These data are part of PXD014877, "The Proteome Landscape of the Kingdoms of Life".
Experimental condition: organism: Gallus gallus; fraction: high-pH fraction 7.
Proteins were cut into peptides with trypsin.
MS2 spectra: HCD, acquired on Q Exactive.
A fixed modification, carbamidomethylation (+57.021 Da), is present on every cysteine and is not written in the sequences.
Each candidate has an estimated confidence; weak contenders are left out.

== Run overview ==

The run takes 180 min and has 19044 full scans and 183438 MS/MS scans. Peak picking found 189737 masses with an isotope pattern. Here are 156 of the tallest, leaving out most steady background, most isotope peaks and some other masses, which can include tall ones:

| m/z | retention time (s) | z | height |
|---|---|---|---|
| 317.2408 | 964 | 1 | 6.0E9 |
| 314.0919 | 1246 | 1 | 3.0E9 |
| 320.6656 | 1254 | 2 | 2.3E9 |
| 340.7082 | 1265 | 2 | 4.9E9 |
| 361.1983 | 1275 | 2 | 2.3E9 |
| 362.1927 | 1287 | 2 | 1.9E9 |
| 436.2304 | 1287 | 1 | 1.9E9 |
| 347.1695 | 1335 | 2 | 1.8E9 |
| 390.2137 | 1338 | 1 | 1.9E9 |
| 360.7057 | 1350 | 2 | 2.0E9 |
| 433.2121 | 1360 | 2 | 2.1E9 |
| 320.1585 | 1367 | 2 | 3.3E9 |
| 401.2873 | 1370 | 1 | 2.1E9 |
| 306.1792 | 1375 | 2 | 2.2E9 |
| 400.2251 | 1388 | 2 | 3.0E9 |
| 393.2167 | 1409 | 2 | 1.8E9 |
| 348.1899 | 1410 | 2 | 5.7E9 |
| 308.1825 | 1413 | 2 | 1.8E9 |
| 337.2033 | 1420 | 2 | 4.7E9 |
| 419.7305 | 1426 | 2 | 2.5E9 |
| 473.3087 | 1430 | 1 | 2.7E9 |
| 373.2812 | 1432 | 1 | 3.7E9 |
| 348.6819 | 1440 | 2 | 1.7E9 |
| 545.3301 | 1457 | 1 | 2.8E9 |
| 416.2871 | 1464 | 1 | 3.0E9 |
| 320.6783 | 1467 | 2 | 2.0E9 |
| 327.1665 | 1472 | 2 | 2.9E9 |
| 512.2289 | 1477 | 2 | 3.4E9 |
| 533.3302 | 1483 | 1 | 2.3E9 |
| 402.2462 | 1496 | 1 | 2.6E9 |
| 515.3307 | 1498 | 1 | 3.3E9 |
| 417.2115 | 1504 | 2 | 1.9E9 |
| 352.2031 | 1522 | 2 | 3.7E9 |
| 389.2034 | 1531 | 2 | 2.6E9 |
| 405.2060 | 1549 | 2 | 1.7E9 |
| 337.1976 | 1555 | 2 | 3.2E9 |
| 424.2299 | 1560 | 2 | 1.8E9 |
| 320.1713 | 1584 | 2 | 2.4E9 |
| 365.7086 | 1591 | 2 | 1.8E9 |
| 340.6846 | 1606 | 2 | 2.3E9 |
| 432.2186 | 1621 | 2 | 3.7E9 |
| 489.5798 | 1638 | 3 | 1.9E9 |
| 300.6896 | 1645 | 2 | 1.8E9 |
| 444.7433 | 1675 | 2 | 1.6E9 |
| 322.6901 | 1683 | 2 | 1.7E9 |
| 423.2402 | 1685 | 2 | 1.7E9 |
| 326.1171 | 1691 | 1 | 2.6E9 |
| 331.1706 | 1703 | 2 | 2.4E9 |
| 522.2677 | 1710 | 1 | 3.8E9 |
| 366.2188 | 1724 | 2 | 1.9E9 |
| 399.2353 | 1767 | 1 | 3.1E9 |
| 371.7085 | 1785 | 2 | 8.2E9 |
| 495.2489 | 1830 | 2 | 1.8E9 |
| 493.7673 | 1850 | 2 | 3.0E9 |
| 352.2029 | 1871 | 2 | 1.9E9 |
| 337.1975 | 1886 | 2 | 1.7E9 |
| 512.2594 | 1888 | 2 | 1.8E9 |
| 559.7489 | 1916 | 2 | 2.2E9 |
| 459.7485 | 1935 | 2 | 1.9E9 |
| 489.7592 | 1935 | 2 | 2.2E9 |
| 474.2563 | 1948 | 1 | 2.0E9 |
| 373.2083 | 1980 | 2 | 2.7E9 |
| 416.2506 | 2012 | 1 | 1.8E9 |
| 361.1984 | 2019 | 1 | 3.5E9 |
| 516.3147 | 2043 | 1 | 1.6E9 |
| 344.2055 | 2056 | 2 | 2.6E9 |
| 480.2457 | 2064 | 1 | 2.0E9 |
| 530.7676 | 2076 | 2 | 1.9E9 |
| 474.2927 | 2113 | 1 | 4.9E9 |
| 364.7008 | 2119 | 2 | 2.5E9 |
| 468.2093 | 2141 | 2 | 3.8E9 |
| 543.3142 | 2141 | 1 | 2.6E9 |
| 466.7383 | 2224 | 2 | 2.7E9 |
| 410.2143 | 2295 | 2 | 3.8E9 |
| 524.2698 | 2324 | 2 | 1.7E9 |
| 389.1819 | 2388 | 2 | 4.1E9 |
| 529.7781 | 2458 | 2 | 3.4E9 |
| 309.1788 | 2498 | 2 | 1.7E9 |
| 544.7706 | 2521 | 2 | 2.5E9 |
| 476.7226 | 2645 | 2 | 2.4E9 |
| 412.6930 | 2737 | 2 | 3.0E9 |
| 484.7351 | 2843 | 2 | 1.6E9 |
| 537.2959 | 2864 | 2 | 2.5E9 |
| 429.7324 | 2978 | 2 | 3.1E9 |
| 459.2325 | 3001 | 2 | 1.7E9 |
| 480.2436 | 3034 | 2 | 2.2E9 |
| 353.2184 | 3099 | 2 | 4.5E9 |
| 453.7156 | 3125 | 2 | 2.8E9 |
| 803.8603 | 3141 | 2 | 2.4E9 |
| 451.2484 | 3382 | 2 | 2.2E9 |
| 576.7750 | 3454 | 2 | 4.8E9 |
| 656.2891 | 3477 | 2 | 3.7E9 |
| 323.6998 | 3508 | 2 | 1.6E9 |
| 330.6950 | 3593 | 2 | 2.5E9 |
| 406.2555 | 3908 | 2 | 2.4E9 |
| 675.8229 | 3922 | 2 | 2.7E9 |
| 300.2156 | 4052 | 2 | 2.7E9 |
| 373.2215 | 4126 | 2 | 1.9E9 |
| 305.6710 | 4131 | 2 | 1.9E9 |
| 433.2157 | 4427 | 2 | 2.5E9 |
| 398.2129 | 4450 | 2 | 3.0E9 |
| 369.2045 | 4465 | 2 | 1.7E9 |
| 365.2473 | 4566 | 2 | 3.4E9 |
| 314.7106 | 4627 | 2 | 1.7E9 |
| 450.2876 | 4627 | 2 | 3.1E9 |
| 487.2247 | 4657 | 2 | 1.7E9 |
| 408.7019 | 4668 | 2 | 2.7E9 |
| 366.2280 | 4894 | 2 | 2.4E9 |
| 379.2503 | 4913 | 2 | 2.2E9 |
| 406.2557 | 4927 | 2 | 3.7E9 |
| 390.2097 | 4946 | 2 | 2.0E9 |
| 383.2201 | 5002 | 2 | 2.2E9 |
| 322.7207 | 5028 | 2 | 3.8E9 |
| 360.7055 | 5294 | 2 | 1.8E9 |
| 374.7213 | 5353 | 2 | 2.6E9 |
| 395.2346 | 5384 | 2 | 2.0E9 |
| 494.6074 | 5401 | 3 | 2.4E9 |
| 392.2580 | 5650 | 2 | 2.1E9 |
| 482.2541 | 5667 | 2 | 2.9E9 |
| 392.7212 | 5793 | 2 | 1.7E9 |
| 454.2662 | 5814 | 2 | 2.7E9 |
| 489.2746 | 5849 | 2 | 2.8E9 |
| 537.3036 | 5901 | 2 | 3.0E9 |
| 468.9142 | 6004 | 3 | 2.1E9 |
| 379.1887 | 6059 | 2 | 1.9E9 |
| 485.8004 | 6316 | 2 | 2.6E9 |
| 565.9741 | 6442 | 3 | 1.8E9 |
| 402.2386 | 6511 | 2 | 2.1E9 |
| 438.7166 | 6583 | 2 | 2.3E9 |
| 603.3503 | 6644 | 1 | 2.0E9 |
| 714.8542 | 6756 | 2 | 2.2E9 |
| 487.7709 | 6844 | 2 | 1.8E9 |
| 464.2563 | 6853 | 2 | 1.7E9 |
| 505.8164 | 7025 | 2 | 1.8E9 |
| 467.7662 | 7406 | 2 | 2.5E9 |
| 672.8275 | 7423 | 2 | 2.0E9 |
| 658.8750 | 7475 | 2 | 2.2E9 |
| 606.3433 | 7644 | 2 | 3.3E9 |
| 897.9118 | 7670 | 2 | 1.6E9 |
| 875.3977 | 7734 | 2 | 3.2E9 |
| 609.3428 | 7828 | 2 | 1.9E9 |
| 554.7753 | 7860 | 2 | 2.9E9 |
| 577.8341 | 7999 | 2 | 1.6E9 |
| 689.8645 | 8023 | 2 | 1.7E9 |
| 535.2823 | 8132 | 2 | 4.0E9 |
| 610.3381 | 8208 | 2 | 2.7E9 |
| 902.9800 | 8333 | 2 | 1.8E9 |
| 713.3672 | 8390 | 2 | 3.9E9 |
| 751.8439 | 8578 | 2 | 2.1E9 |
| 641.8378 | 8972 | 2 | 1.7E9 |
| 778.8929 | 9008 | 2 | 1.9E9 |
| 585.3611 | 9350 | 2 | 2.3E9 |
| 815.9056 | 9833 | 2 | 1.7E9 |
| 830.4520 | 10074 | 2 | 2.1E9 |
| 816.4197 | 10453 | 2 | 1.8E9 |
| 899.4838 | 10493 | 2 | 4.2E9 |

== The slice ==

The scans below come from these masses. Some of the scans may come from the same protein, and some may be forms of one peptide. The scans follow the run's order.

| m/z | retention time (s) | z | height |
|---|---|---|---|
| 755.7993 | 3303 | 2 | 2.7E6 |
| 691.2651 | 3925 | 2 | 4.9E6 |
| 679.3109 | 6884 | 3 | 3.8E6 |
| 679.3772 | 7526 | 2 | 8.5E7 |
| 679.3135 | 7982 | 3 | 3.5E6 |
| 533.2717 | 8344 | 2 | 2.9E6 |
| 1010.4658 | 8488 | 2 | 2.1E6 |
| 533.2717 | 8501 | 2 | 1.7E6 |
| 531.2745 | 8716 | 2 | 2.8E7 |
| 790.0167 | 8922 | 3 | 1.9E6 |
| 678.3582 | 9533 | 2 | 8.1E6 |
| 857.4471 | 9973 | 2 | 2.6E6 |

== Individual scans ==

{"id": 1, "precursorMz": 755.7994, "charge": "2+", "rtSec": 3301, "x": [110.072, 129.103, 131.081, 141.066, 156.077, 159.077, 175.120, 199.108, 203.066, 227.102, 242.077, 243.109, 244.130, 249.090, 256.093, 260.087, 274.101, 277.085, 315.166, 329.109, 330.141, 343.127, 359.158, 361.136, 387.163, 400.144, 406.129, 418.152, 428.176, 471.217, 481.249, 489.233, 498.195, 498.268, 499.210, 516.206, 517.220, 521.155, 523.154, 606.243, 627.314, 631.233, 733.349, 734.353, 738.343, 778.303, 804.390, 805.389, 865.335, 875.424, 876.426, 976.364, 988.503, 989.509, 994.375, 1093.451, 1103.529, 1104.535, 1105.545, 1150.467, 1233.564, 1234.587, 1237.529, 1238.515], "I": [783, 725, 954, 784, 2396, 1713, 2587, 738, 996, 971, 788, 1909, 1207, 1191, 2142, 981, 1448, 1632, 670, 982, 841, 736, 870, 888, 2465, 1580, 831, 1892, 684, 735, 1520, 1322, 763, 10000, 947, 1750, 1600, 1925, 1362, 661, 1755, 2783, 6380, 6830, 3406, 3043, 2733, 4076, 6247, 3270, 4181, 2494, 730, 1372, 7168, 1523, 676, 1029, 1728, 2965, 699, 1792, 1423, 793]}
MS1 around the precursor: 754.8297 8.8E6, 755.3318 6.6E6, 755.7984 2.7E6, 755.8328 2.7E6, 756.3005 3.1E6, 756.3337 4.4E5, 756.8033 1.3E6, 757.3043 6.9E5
Likeliest peptide: ASDSGVESFDEGSSH - very high
Fragment assignments: 110.072 Imm-H | 131.081 a2 | 141.066 b2-H2O | 156.077 y1 | 159.077 b2 | 203.066 int(SD) | 242.077 int(DSG-H2O) | 243.109 y2 | 244.130 int(SGV) | 256.093 b3-H2O | 260.087 int(DSG) | 274.101 b3 | 330.141 y3 | 343.127 b4-H2O | 359.158 int(DSGV) | 361.136 b4 | 387.163 y4 | 400.144 b5-H2O | 498.195 y5-H2O | 516.206 y5 | 631.233 y6 | 778.303 y7 | 865.335 y8 | 976.364 y9-H2O | 994.375 y9 | 1093.451 y10 | 1150.467 y11

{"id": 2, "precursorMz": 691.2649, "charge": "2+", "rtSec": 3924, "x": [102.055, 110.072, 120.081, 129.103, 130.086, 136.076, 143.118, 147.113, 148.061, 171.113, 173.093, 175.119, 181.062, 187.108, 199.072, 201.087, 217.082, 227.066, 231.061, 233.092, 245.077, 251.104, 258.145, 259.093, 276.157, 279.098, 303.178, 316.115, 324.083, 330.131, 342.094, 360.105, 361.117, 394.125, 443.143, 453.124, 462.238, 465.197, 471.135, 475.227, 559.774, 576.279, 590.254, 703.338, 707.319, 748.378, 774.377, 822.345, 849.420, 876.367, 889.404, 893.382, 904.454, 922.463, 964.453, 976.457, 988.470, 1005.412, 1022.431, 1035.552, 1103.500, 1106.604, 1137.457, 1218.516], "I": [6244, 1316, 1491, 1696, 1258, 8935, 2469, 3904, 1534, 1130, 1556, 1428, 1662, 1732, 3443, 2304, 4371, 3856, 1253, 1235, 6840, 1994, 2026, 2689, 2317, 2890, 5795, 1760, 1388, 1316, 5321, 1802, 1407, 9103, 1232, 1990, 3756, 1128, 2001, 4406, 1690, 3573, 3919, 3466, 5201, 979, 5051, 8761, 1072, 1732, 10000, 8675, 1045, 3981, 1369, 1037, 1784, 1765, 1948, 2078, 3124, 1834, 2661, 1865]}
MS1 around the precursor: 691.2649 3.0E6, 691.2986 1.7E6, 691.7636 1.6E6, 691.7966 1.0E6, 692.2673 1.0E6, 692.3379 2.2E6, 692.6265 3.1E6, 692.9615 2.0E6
Likeliest peptide: EDDEADMNWEK - very high
Fragment assignments: 102.055 a1 | 129.103 y1-H2O | 130.086 y1-NH3 | 147.113 y1 | 173.093 int(EA-CO) | 201.087 int(EA) | 217.082 a2 | 227.066 b2-H2O | 231.061 int(DD) | 245.077 b2 | 258.145 y2-H2O | 276.157 y2 | 316.115 int(DEA) | 342.094 b3-H2O | 360.105 b3 | 361.117 int(DMN) | 462.238 y3 | 471.135 b4-H2O | 576.279 y4 | 707.319 y5 | 822.345 y6 | 876.367 y7-NH3 | 893.382 y7 | 1022.431 y8 | 1137.457 y9
Another precursor seems to contribute: YDDVDALDGDQR/2 at m/z 691.30, with 175.119 y1 | 279.098 b2 | 303.178 y2 | 394.125 b3 | 475.227 y4 | 590.254 y5 | 703.338 y6 | 774.377 y7 | 889.404 y8 | 988.470 y9 | 1103.500 y10

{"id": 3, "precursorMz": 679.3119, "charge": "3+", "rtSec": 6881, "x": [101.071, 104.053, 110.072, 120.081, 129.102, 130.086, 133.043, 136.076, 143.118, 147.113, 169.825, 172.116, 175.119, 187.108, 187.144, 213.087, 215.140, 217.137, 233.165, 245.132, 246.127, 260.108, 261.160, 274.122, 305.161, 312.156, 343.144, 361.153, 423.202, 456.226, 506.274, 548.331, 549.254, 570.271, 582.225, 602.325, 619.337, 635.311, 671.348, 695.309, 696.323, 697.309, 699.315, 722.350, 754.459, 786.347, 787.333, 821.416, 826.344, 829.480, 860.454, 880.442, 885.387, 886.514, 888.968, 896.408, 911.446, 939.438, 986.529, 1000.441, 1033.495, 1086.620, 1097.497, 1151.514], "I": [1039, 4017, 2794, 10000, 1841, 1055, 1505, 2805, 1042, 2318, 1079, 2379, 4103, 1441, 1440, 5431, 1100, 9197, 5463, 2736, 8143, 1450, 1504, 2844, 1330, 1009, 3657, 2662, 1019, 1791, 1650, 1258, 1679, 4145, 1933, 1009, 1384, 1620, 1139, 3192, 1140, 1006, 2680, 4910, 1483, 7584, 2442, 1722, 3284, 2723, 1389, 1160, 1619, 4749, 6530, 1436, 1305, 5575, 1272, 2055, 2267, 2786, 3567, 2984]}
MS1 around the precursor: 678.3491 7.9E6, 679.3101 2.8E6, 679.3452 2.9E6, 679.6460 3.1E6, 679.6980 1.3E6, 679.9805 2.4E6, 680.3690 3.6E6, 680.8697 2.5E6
Likeliest peptide: MLNSNHELPDVSEFM[Oxidation]TR - very high
Fragment assignments: 104.053 Imm-M | 110.072 Imm-H | 120.081 Imm-F | 175.119 y1 | 217.137 a2 | 245.132 b2 | 312.156 int(PDV) | 423.202 y3 | 506.274 y4-CH4SO | 549.254 y9^2 | 570.271 y4 | 697.309 b6 | 699.315 y5 | 722.350 y6-CH4SO | 786.347 y6 | 821.416 y7-CH4SO | 896.408 y15^2 | 911.446 a8 | 939.438 b8 | 1000.441 y8 | 1033.495 y9-CH4SO | 1097.497 y9 | 1151.514 b10

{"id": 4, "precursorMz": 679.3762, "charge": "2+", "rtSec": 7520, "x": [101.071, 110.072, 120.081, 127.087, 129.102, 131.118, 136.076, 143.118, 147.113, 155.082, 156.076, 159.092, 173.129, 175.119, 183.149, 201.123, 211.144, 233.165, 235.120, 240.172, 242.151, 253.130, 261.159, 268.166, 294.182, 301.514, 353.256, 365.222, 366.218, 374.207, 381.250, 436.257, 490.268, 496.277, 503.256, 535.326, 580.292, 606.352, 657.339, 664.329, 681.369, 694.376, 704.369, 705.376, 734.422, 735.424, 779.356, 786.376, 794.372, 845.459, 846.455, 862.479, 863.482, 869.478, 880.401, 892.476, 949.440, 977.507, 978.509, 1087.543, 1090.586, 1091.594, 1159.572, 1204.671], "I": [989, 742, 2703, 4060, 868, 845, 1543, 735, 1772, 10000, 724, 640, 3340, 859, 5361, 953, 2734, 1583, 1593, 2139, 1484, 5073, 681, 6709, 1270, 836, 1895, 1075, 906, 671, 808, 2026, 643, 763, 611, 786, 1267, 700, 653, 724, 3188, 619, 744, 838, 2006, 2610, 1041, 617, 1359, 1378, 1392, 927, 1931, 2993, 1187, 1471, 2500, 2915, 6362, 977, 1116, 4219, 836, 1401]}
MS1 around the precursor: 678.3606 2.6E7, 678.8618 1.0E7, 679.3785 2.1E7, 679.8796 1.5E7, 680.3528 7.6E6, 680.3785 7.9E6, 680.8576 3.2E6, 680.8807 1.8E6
Likeliest peptide: GPLLDQGAAVAAFK - very high
Fragment assignments: 101.071 Imm-Q | 120.081 Imm-F | 127.087 a2 | 129.102 y1-H2O | 147.113 y1 | 155.082 b2 | 240.172 a3 | 242.151 int(AAV) | 268.166 b3 | 294.182 y2 | 353.256 a4 | 365.222 y3 | 381.250 b4 | 436.257 y4 | 496.277 b5 | 535.326 y5 | 664.329 b7-NH3 | 734.422 y8 | 845.459 y9-NH3 | 846.455 y9-NH3 13C | 862.479 y9 | 977.507 y10 | 1090.586 y11

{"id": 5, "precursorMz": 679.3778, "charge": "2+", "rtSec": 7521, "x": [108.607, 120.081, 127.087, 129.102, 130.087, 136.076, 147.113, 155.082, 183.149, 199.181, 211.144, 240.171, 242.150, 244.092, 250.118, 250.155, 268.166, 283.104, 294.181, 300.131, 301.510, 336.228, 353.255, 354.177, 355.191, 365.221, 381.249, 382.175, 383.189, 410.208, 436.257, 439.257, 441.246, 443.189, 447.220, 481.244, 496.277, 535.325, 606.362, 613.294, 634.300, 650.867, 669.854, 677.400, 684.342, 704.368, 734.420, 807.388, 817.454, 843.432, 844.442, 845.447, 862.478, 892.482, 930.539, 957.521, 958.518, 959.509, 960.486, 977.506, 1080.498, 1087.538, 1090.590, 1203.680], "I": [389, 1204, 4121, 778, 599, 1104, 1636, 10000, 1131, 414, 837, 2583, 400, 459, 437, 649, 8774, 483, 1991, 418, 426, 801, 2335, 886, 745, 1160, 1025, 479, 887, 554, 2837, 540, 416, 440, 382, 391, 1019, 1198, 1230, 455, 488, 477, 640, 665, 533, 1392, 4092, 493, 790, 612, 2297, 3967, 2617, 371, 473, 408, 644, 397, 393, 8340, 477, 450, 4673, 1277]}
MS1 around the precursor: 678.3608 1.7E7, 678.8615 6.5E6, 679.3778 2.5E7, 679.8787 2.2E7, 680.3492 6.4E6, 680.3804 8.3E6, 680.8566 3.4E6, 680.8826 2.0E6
The same precursor as scan 4 and at about the same time. Recurring here: that scan's y2, y3, y4, y5, y8, y9, y10 and y11.
Likeliest peptide: GPLLDQGAAVAAFK - very high
Fragment assignments: 120.081 Imm-F | 127.087 a2 | 129.102 y1-H2O | 130.087 y1-NH3 | 147.113 y1 | 155.082 b2 | 183.149 int(PL-CO) | 211.144 int(PL) | 240.171 a3 | 242.150 int(AAV) | 250.155 b3-H2O | 268.166 b3 | 294.181 y2 | 353.255 a4 | 365.221 y3 | 381.249 b4 | 436.257 y4 | 439.257 int(PLLD) | 496.277 b5 | 535.325 y5 | 606.362 y6 | 650.867 y13^2 | 677.400 y7 | 734.420 y8 | 845.447 y9-NH3 | 862.478 y9 | 960.486 y10-NH3 | 977.506 y10 | 1090.590 y11 | 1203.680 y12
Another precursor seems to contribute: ADGALLLGASGLSGR/2 at m/z 679.37, with 244.092 b3 | 704.368 y8 | 817.454 y9 | 930.539 y10

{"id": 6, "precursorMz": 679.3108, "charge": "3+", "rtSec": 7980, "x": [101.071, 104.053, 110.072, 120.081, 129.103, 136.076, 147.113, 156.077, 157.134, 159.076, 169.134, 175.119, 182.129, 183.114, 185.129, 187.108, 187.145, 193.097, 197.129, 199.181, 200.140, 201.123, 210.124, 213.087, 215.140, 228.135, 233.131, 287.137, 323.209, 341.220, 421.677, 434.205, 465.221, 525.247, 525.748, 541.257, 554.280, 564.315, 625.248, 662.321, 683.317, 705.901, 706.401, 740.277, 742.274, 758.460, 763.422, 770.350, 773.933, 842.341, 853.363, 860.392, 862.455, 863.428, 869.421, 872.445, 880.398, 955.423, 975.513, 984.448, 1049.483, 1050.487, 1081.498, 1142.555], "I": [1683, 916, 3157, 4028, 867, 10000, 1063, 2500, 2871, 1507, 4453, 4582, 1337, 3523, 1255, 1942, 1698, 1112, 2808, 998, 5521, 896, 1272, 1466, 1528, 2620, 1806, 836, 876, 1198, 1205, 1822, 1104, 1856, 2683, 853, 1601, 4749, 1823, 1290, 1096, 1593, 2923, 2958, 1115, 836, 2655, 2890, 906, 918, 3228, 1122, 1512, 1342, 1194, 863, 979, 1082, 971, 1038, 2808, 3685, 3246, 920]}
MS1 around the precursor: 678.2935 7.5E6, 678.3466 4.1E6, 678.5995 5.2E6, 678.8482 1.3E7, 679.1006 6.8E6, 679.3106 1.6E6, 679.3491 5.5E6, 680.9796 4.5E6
Likeliest peptide: M[Oxidation]LNSNHELPDVSEFMTR - very high
Fragment assignments: 104.053 Imm-M | 110.072 Imm-H | 120.081 Imm-F | 175.119 y1 | 197.129 b2-CH4SO | 233.131 a2 | 421.677 b7^2 | 541.257 y9^2 | 554.280 y4 | 662.321 y11^2 | 683.317 y5 | 770.350 y6 | 842.341 b7 | 869.421 y7 | 955.423 b8 | 984.448 y8 | 1081.498 y9

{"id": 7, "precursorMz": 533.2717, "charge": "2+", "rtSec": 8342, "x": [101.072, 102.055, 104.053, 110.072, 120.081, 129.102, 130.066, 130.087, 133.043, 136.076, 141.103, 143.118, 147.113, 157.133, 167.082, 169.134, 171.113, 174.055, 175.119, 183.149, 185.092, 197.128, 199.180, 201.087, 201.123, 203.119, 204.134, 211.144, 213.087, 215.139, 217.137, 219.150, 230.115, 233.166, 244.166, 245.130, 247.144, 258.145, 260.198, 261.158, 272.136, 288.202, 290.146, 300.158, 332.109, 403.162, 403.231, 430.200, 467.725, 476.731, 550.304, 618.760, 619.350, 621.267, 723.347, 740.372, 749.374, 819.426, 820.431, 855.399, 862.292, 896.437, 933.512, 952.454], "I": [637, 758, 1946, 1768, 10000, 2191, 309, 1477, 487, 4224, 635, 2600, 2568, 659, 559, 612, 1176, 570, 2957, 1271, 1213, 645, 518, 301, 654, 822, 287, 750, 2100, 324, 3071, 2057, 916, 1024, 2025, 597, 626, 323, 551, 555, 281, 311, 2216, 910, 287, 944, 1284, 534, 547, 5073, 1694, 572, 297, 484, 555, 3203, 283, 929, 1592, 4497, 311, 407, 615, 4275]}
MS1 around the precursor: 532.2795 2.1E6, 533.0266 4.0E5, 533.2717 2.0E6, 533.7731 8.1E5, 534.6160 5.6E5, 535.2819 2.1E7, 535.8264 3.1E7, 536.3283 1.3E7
Likeliest peptide: IPDW[Trp->Kynurenin]FLDR - high
Fragment assignments: 120.081 Imm-F | 175.119 y1 | 183.149 a2 | 185.092 int(PD-CO) | 211.144 b2 | 213.087 int(PD) | 233.166 int(FL-CO) | 261.158 int(FL) | 272.136 y2-H2O | 290.146 y2 | 403.162 int(PDW[Trp->Kynurenin]) | 403.231 y3 | 467.725 y7-H2O^2 | 476.731 y7^2 | 550.304 y4 | 723.347 y5-NH3 | 740.372 y5 | 855.399 y6 | 952.454 y7

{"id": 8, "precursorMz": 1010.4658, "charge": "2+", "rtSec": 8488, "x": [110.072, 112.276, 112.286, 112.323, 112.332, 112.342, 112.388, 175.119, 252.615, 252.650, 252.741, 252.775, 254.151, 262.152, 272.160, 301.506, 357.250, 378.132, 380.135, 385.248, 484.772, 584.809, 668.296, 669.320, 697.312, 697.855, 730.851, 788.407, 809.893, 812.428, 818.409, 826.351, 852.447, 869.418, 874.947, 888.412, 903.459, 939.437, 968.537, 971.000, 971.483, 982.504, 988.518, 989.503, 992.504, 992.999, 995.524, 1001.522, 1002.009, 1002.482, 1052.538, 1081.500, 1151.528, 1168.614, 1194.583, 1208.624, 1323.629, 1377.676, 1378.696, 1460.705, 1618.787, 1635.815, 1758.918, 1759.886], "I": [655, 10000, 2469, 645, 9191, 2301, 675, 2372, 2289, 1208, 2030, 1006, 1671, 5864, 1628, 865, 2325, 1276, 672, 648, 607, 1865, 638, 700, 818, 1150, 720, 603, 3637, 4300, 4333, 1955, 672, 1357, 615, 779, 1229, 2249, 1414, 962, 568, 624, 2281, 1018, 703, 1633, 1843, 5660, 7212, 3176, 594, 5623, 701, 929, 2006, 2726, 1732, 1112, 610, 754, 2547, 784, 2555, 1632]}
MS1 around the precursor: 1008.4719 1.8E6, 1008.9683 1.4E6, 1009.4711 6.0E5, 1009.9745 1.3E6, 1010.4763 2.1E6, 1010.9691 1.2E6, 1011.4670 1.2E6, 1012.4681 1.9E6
Relative to scan 6, the neutral mass is about 15.99 Da lighter. Recurring here: scan 6's y1, y7 and y9. Shifted by that mass: scan 6's b7 to 826.351, b8 to 939.437.
Likeliest peptide: MLNSNHELPDVSEFMTR - very high
Fragment assignments: 110.072 Imm-H | 175.119 y1 | 669.320 b12^2 | 697.312 b6 | 730.851 y12^2 | 826.351 b7 | 869.418 y7 | 888.412 y15^2 | 939.437 b8 | 1081.500 y9 | 1151.528 b10 | 1194.583 y10 | 1323.629 y11 | 1460.705 y12

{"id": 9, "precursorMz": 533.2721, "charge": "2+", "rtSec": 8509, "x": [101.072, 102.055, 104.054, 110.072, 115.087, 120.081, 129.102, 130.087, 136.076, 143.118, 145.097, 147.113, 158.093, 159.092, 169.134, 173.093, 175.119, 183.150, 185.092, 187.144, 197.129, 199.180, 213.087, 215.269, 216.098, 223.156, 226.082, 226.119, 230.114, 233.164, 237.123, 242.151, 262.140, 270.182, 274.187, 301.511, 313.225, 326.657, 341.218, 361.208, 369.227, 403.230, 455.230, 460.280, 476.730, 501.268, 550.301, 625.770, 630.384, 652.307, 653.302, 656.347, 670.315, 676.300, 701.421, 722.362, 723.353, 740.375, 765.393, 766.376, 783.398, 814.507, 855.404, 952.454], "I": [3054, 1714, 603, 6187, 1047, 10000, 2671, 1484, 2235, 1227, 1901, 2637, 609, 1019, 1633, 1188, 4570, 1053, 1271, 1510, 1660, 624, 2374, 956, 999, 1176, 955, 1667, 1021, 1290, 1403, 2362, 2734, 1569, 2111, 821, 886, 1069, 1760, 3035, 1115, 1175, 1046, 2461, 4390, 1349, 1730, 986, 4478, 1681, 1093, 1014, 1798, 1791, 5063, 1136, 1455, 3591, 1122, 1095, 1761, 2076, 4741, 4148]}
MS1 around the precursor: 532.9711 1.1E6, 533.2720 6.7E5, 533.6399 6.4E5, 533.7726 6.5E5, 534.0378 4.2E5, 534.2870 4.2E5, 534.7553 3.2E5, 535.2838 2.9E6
The same precursor as scan 7, but 3 min later. Recurring here: that scan's y1, y3, y4, y5, y6, y7 and y7^2.
Likeliest peptide: IPDW[Trp->Kynurenin]FLDR - high
Fragment assignments: 120.081 Imm-F | 158.093 y1-NH3 | 159.092 Imm-W | 175.119 y1 | 183.150 a2 | 403.230 y3 | 476.730 y7^2 | 550.301 y4 | 722.362 y5-H2O | 723.353 y5-NH3 | 740.375 y5 | 855.404 y6 | 952.454 y7

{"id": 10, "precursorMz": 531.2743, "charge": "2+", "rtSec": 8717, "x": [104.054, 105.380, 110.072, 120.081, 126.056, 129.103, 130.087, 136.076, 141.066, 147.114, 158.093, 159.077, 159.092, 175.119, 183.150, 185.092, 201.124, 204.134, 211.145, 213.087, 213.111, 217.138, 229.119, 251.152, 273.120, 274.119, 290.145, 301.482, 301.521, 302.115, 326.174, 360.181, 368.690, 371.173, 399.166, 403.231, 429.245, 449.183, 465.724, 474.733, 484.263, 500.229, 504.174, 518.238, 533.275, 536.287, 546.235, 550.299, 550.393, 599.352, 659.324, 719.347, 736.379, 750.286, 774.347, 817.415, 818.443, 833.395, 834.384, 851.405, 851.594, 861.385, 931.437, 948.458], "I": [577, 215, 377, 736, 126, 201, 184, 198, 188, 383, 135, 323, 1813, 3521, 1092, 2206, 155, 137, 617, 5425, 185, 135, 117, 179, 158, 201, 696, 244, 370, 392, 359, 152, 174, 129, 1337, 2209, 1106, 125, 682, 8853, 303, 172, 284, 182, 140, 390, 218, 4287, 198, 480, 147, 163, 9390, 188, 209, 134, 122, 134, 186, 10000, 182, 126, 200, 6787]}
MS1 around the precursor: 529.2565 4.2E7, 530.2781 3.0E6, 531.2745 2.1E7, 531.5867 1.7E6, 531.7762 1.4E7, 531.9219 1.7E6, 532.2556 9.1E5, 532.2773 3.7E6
Compared with scan 7, the neutral mass is about 3.99 Da lighter. Shared peaks include that scan's b2, y1, y2, y3 and y4. Moved by the same mass, divided by the ion's charge: that scan's y5 to 736.379, y6 to 851.405, y7 to 948.458, y7^2 to 474.733.
Likeliest peptide: IPDWFLDR - very high
Fragment assignments: 120.081 Imm-F | 158.093 y1-NH3 | 159.092 Imm-W | 175.119 y1 | 183.150 a2 | 185.092 int(PD-CO) | 201.124 int(LD-CO) | 211.145 b2 | 213.087 int(PD) | 229.119 int(LD) | 273.120 y2-NH3 | 274.119 int(DW-CO) | 290.145 y2 | 302.115 int(DW) | 326.174 b3 | 360.181 y5-NH3^2 | 368.690 y5^2 | 399.166 int(PDW) | 403.231 y3 | 449.183 int(DWF) | 465.724 y7-H2O^2 | 474.733 y7^2 | 533.275 y4-NH3 | 546.235 int(PDWF) | 550.299 y4 | 659.324 b5 | 719.347 y5-NH3 | 736.379 y5 | 774.347 int(PDWFLD) | 833.395 y6-H2O | 834.384 y6-NH3 | 851.405 y6 | 931.437 y7-NH3 | 948.458 y7

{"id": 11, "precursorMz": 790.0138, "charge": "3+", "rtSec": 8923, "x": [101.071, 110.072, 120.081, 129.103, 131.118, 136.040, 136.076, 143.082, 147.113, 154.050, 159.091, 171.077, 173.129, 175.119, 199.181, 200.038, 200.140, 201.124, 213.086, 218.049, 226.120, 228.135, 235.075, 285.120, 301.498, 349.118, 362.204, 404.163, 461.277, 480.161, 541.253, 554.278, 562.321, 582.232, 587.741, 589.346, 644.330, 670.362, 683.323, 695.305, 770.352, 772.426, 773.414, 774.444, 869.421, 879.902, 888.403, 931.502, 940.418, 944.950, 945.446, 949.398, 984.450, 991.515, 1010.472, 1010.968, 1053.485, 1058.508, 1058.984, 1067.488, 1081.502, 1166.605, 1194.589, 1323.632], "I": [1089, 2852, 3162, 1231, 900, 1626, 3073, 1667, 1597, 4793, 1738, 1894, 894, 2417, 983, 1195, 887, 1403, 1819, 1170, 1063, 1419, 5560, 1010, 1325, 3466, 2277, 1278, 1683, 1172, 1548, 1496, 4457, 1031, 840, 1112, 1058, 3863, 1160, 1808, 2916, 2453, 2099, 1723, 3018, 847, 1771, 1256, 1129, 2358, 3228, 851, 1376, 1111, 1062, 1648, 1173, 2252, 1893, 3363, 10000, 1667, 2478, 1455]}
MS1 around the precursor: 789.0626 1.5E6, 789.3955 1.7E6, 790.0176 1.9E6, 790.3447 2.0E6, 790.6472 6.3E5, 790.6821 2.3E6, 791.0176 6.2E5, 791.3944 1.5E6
Relative to scan 6, the neutral mass is about 332.11 Da heavier. The peaks in common include that scan's y1, y4, y5, y6, y7, y8, y9 and y9^2. Shifted by that mass, divided by the ion's charge: scan 6's b7^2 to 587.741 (b10^2 here).
Likeliest peptide: SM[Oxidation]NMLNSNHELPDVSEFMTR - very high
Fragment assignments: 110.072 Imm-H | 120.081 Imm-F | 171.077 b2-CH4SO | 175.119 y1 | 200.140 int(LN-CO) | 213.086 int(PD) | 228.135 int(LN) | 235.075 b2 | 285.120 b3-CH4SO | 349.118 b3 | 480.161 b4 | 541.253 y9^2 | 554.278 y4 | 587.741 b10^2 | 683.323 y5 | 770.352 y6 | 869.421 y7 | 879.902 y15-NH3^2 | 888.403 y15^2 | 944.950 y16^2 | 945.446 y16^2 13C | 984.450 y8 | 1010.472 y17^2 | 1010.968 y17^2 13C | 1058.984 y18-NH3^2 | 1067.488 y18^2 | 1081.502 y9 | 1194.589 y10 | 1323.632 y11

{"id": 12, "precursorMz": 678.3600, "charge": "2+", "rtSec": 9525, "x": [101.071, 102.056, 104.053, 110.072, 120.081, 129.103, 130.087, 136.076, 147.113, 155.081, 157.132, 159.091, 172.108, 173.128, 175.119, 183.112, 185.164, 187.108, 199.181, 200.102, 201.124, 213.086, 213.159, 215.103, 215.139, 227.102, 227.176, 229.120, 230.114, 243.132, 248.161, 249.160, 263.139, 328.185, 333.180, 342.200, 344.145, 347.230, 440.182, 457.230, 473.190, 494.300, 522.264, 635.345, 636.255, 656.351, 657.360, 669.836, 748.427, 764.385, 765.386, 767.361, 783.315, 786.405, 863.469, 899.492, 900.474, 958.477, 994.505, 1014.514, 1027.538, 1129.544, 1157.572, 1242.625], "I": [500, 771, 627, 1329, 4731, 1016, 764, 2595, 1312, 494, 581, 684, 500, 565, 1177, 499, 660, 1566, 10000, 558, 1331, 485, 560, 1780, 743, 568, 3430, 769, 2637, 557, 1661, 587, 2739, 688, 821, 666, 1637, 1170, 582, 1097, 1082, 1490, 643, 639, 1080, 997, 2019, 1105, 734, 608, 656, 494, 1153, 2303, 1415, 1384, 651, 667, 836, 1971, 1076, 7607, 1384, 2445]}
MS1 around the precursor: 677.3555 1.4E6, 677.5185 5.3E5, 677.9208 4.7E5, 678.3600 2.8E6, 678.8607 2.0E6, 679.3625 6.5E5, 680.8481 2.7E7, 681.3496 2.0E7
Likeliest peptide: ILDDIEYFVTK - very high
Fragment assignments: 102.056 Imm-E | 120.081 Imm-F | 129.103 y1-H2O | 130.087 y1-NH3 | 136.076 Imm-Y | 147.113 y1 | 173.128 int(VT-CO) | 183.112 int(VT-H2O) | 199.181 a2 | 201.124 int(VT) | 215.139 int(IE-CO) | 227.176 b2 | 229.120 int(LD) | 243.132 int(IE) | 248.161 y2 | 342.200 b3 | 344.145 int(LDD) | 347.230 y3 | 440.182 int(EYF) | 457.230 b4 | 473.190 int(DDIE) | 494.300 y4 | 657.360 y5 | 786.405 y6 | 899.492 y7 | 1014.514 y8 | 1129.544 y9 | 1242.625 y10

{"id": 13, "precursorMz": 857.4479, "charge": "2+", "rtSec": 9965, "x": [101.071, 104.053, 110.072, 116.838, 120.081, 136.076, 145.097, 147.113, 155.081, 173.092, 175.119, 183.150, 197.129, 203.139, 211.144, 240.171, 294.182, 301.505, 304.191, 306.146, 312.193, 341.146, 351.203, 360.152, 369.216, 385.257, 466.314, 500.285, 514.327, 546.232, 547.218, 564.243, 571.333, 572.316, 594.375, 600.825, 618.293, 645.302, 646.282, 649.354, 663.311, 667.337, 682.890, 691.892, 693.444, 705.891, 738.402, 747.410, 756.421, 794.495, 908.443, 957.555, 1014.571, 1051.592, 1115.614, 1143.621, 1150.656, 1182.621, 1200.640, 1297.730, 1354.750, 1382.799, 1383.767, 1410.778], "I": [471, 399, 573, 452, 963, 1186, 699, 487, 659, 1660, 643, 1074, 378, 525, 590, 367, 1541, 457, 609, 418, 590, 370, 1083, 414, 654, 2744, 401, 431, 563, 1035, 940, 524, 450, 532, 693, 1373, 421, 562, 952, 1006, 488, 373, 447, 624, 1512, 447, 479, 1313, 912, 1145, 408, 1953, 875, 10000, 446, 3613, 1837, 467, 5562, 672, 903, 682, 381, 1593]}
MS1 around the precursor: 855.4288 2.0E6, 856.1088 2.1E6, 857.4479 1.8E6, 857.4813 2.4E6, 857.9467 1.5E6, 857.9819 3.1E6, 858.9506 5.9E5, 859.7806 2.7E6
Likeliest peptide: SGNTGFVPNNILDPLR - high
Fragment assignments: 120.081 Imm-F | 175.119 y1 | 306.146 int(TGF) | 360.152 b4 | 385.257 y3 | 500.285 y4 | 546.232 b6-H2O | 547.218 b6-NH3 | 564.243 b6 | 645.302 b7-H2O | 646.282 b7-NH3 | 663.311 b7 | 1051.592 y9 | 1150.656 y10 | 1297.730 y11 | 1354.750 y12

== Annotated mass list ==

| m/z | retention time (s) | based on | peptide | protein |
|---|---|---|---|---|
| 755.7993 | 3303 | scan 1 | ASDSGVESFDEGSSH | EPS8 |
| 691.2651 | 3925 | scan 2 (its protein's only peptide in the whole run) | EDDEADMNWEK | FRA10AC1 (rests on one peptide) |
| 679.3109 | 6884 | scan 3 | MLNSNHELPDVSEFM[Oxidation]TR | EMC7 |
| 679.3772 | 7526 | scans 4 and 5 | GPLLDQGAAVAAFK | EPS8 |
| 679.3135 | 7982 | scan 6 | M[Oxidation]LNSNHELPDVSEFMTR | EMC7 |
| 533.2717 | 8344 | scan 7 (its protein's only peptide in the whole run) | IPDW[Trp->Kynurenin]FLDR | Rps18l3 (rests on one peptide) |
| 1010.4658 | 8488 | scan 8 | MLNSNHELPDVSEFMTR | EMC7 |
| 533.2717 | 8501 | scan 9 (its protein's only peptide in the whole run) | IPDW[Trp->Kynurenin]FLDR | Rps18l3 (rests on one peptide) |
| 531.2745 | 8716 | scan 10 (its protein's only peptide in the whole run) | IPDWFLDR | Rps18l3 (rests on one peptide) |
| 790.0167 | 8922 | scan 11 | SM[Oxidation]NMLNSNHELPDVSEFMTR | EMC7 |
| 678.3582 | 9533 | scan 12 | ILDDIEYFVTK | EPS8 |
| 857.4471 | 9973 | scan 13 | SGNTGFVPNNILDPLR | EPS8 |

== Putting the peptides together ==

- Scans 1, 4, 5, 12 and 13: 4 peptides of Epidermal growth factor receptor kinase substrate 8 (EPS8, A0A8V0YGX8). These scans cover residues 276-286, 501-514, 575-590 and 826-840 of its 840 residues.
- Scans 3, 6, 8 and 11: 2 peptides of Endoplasmic reticulum membrane protein complex subunit 7 (EMC7, Q9NPA0, Homo sapiens). These scans cover residues 197-216 of its 242 residues.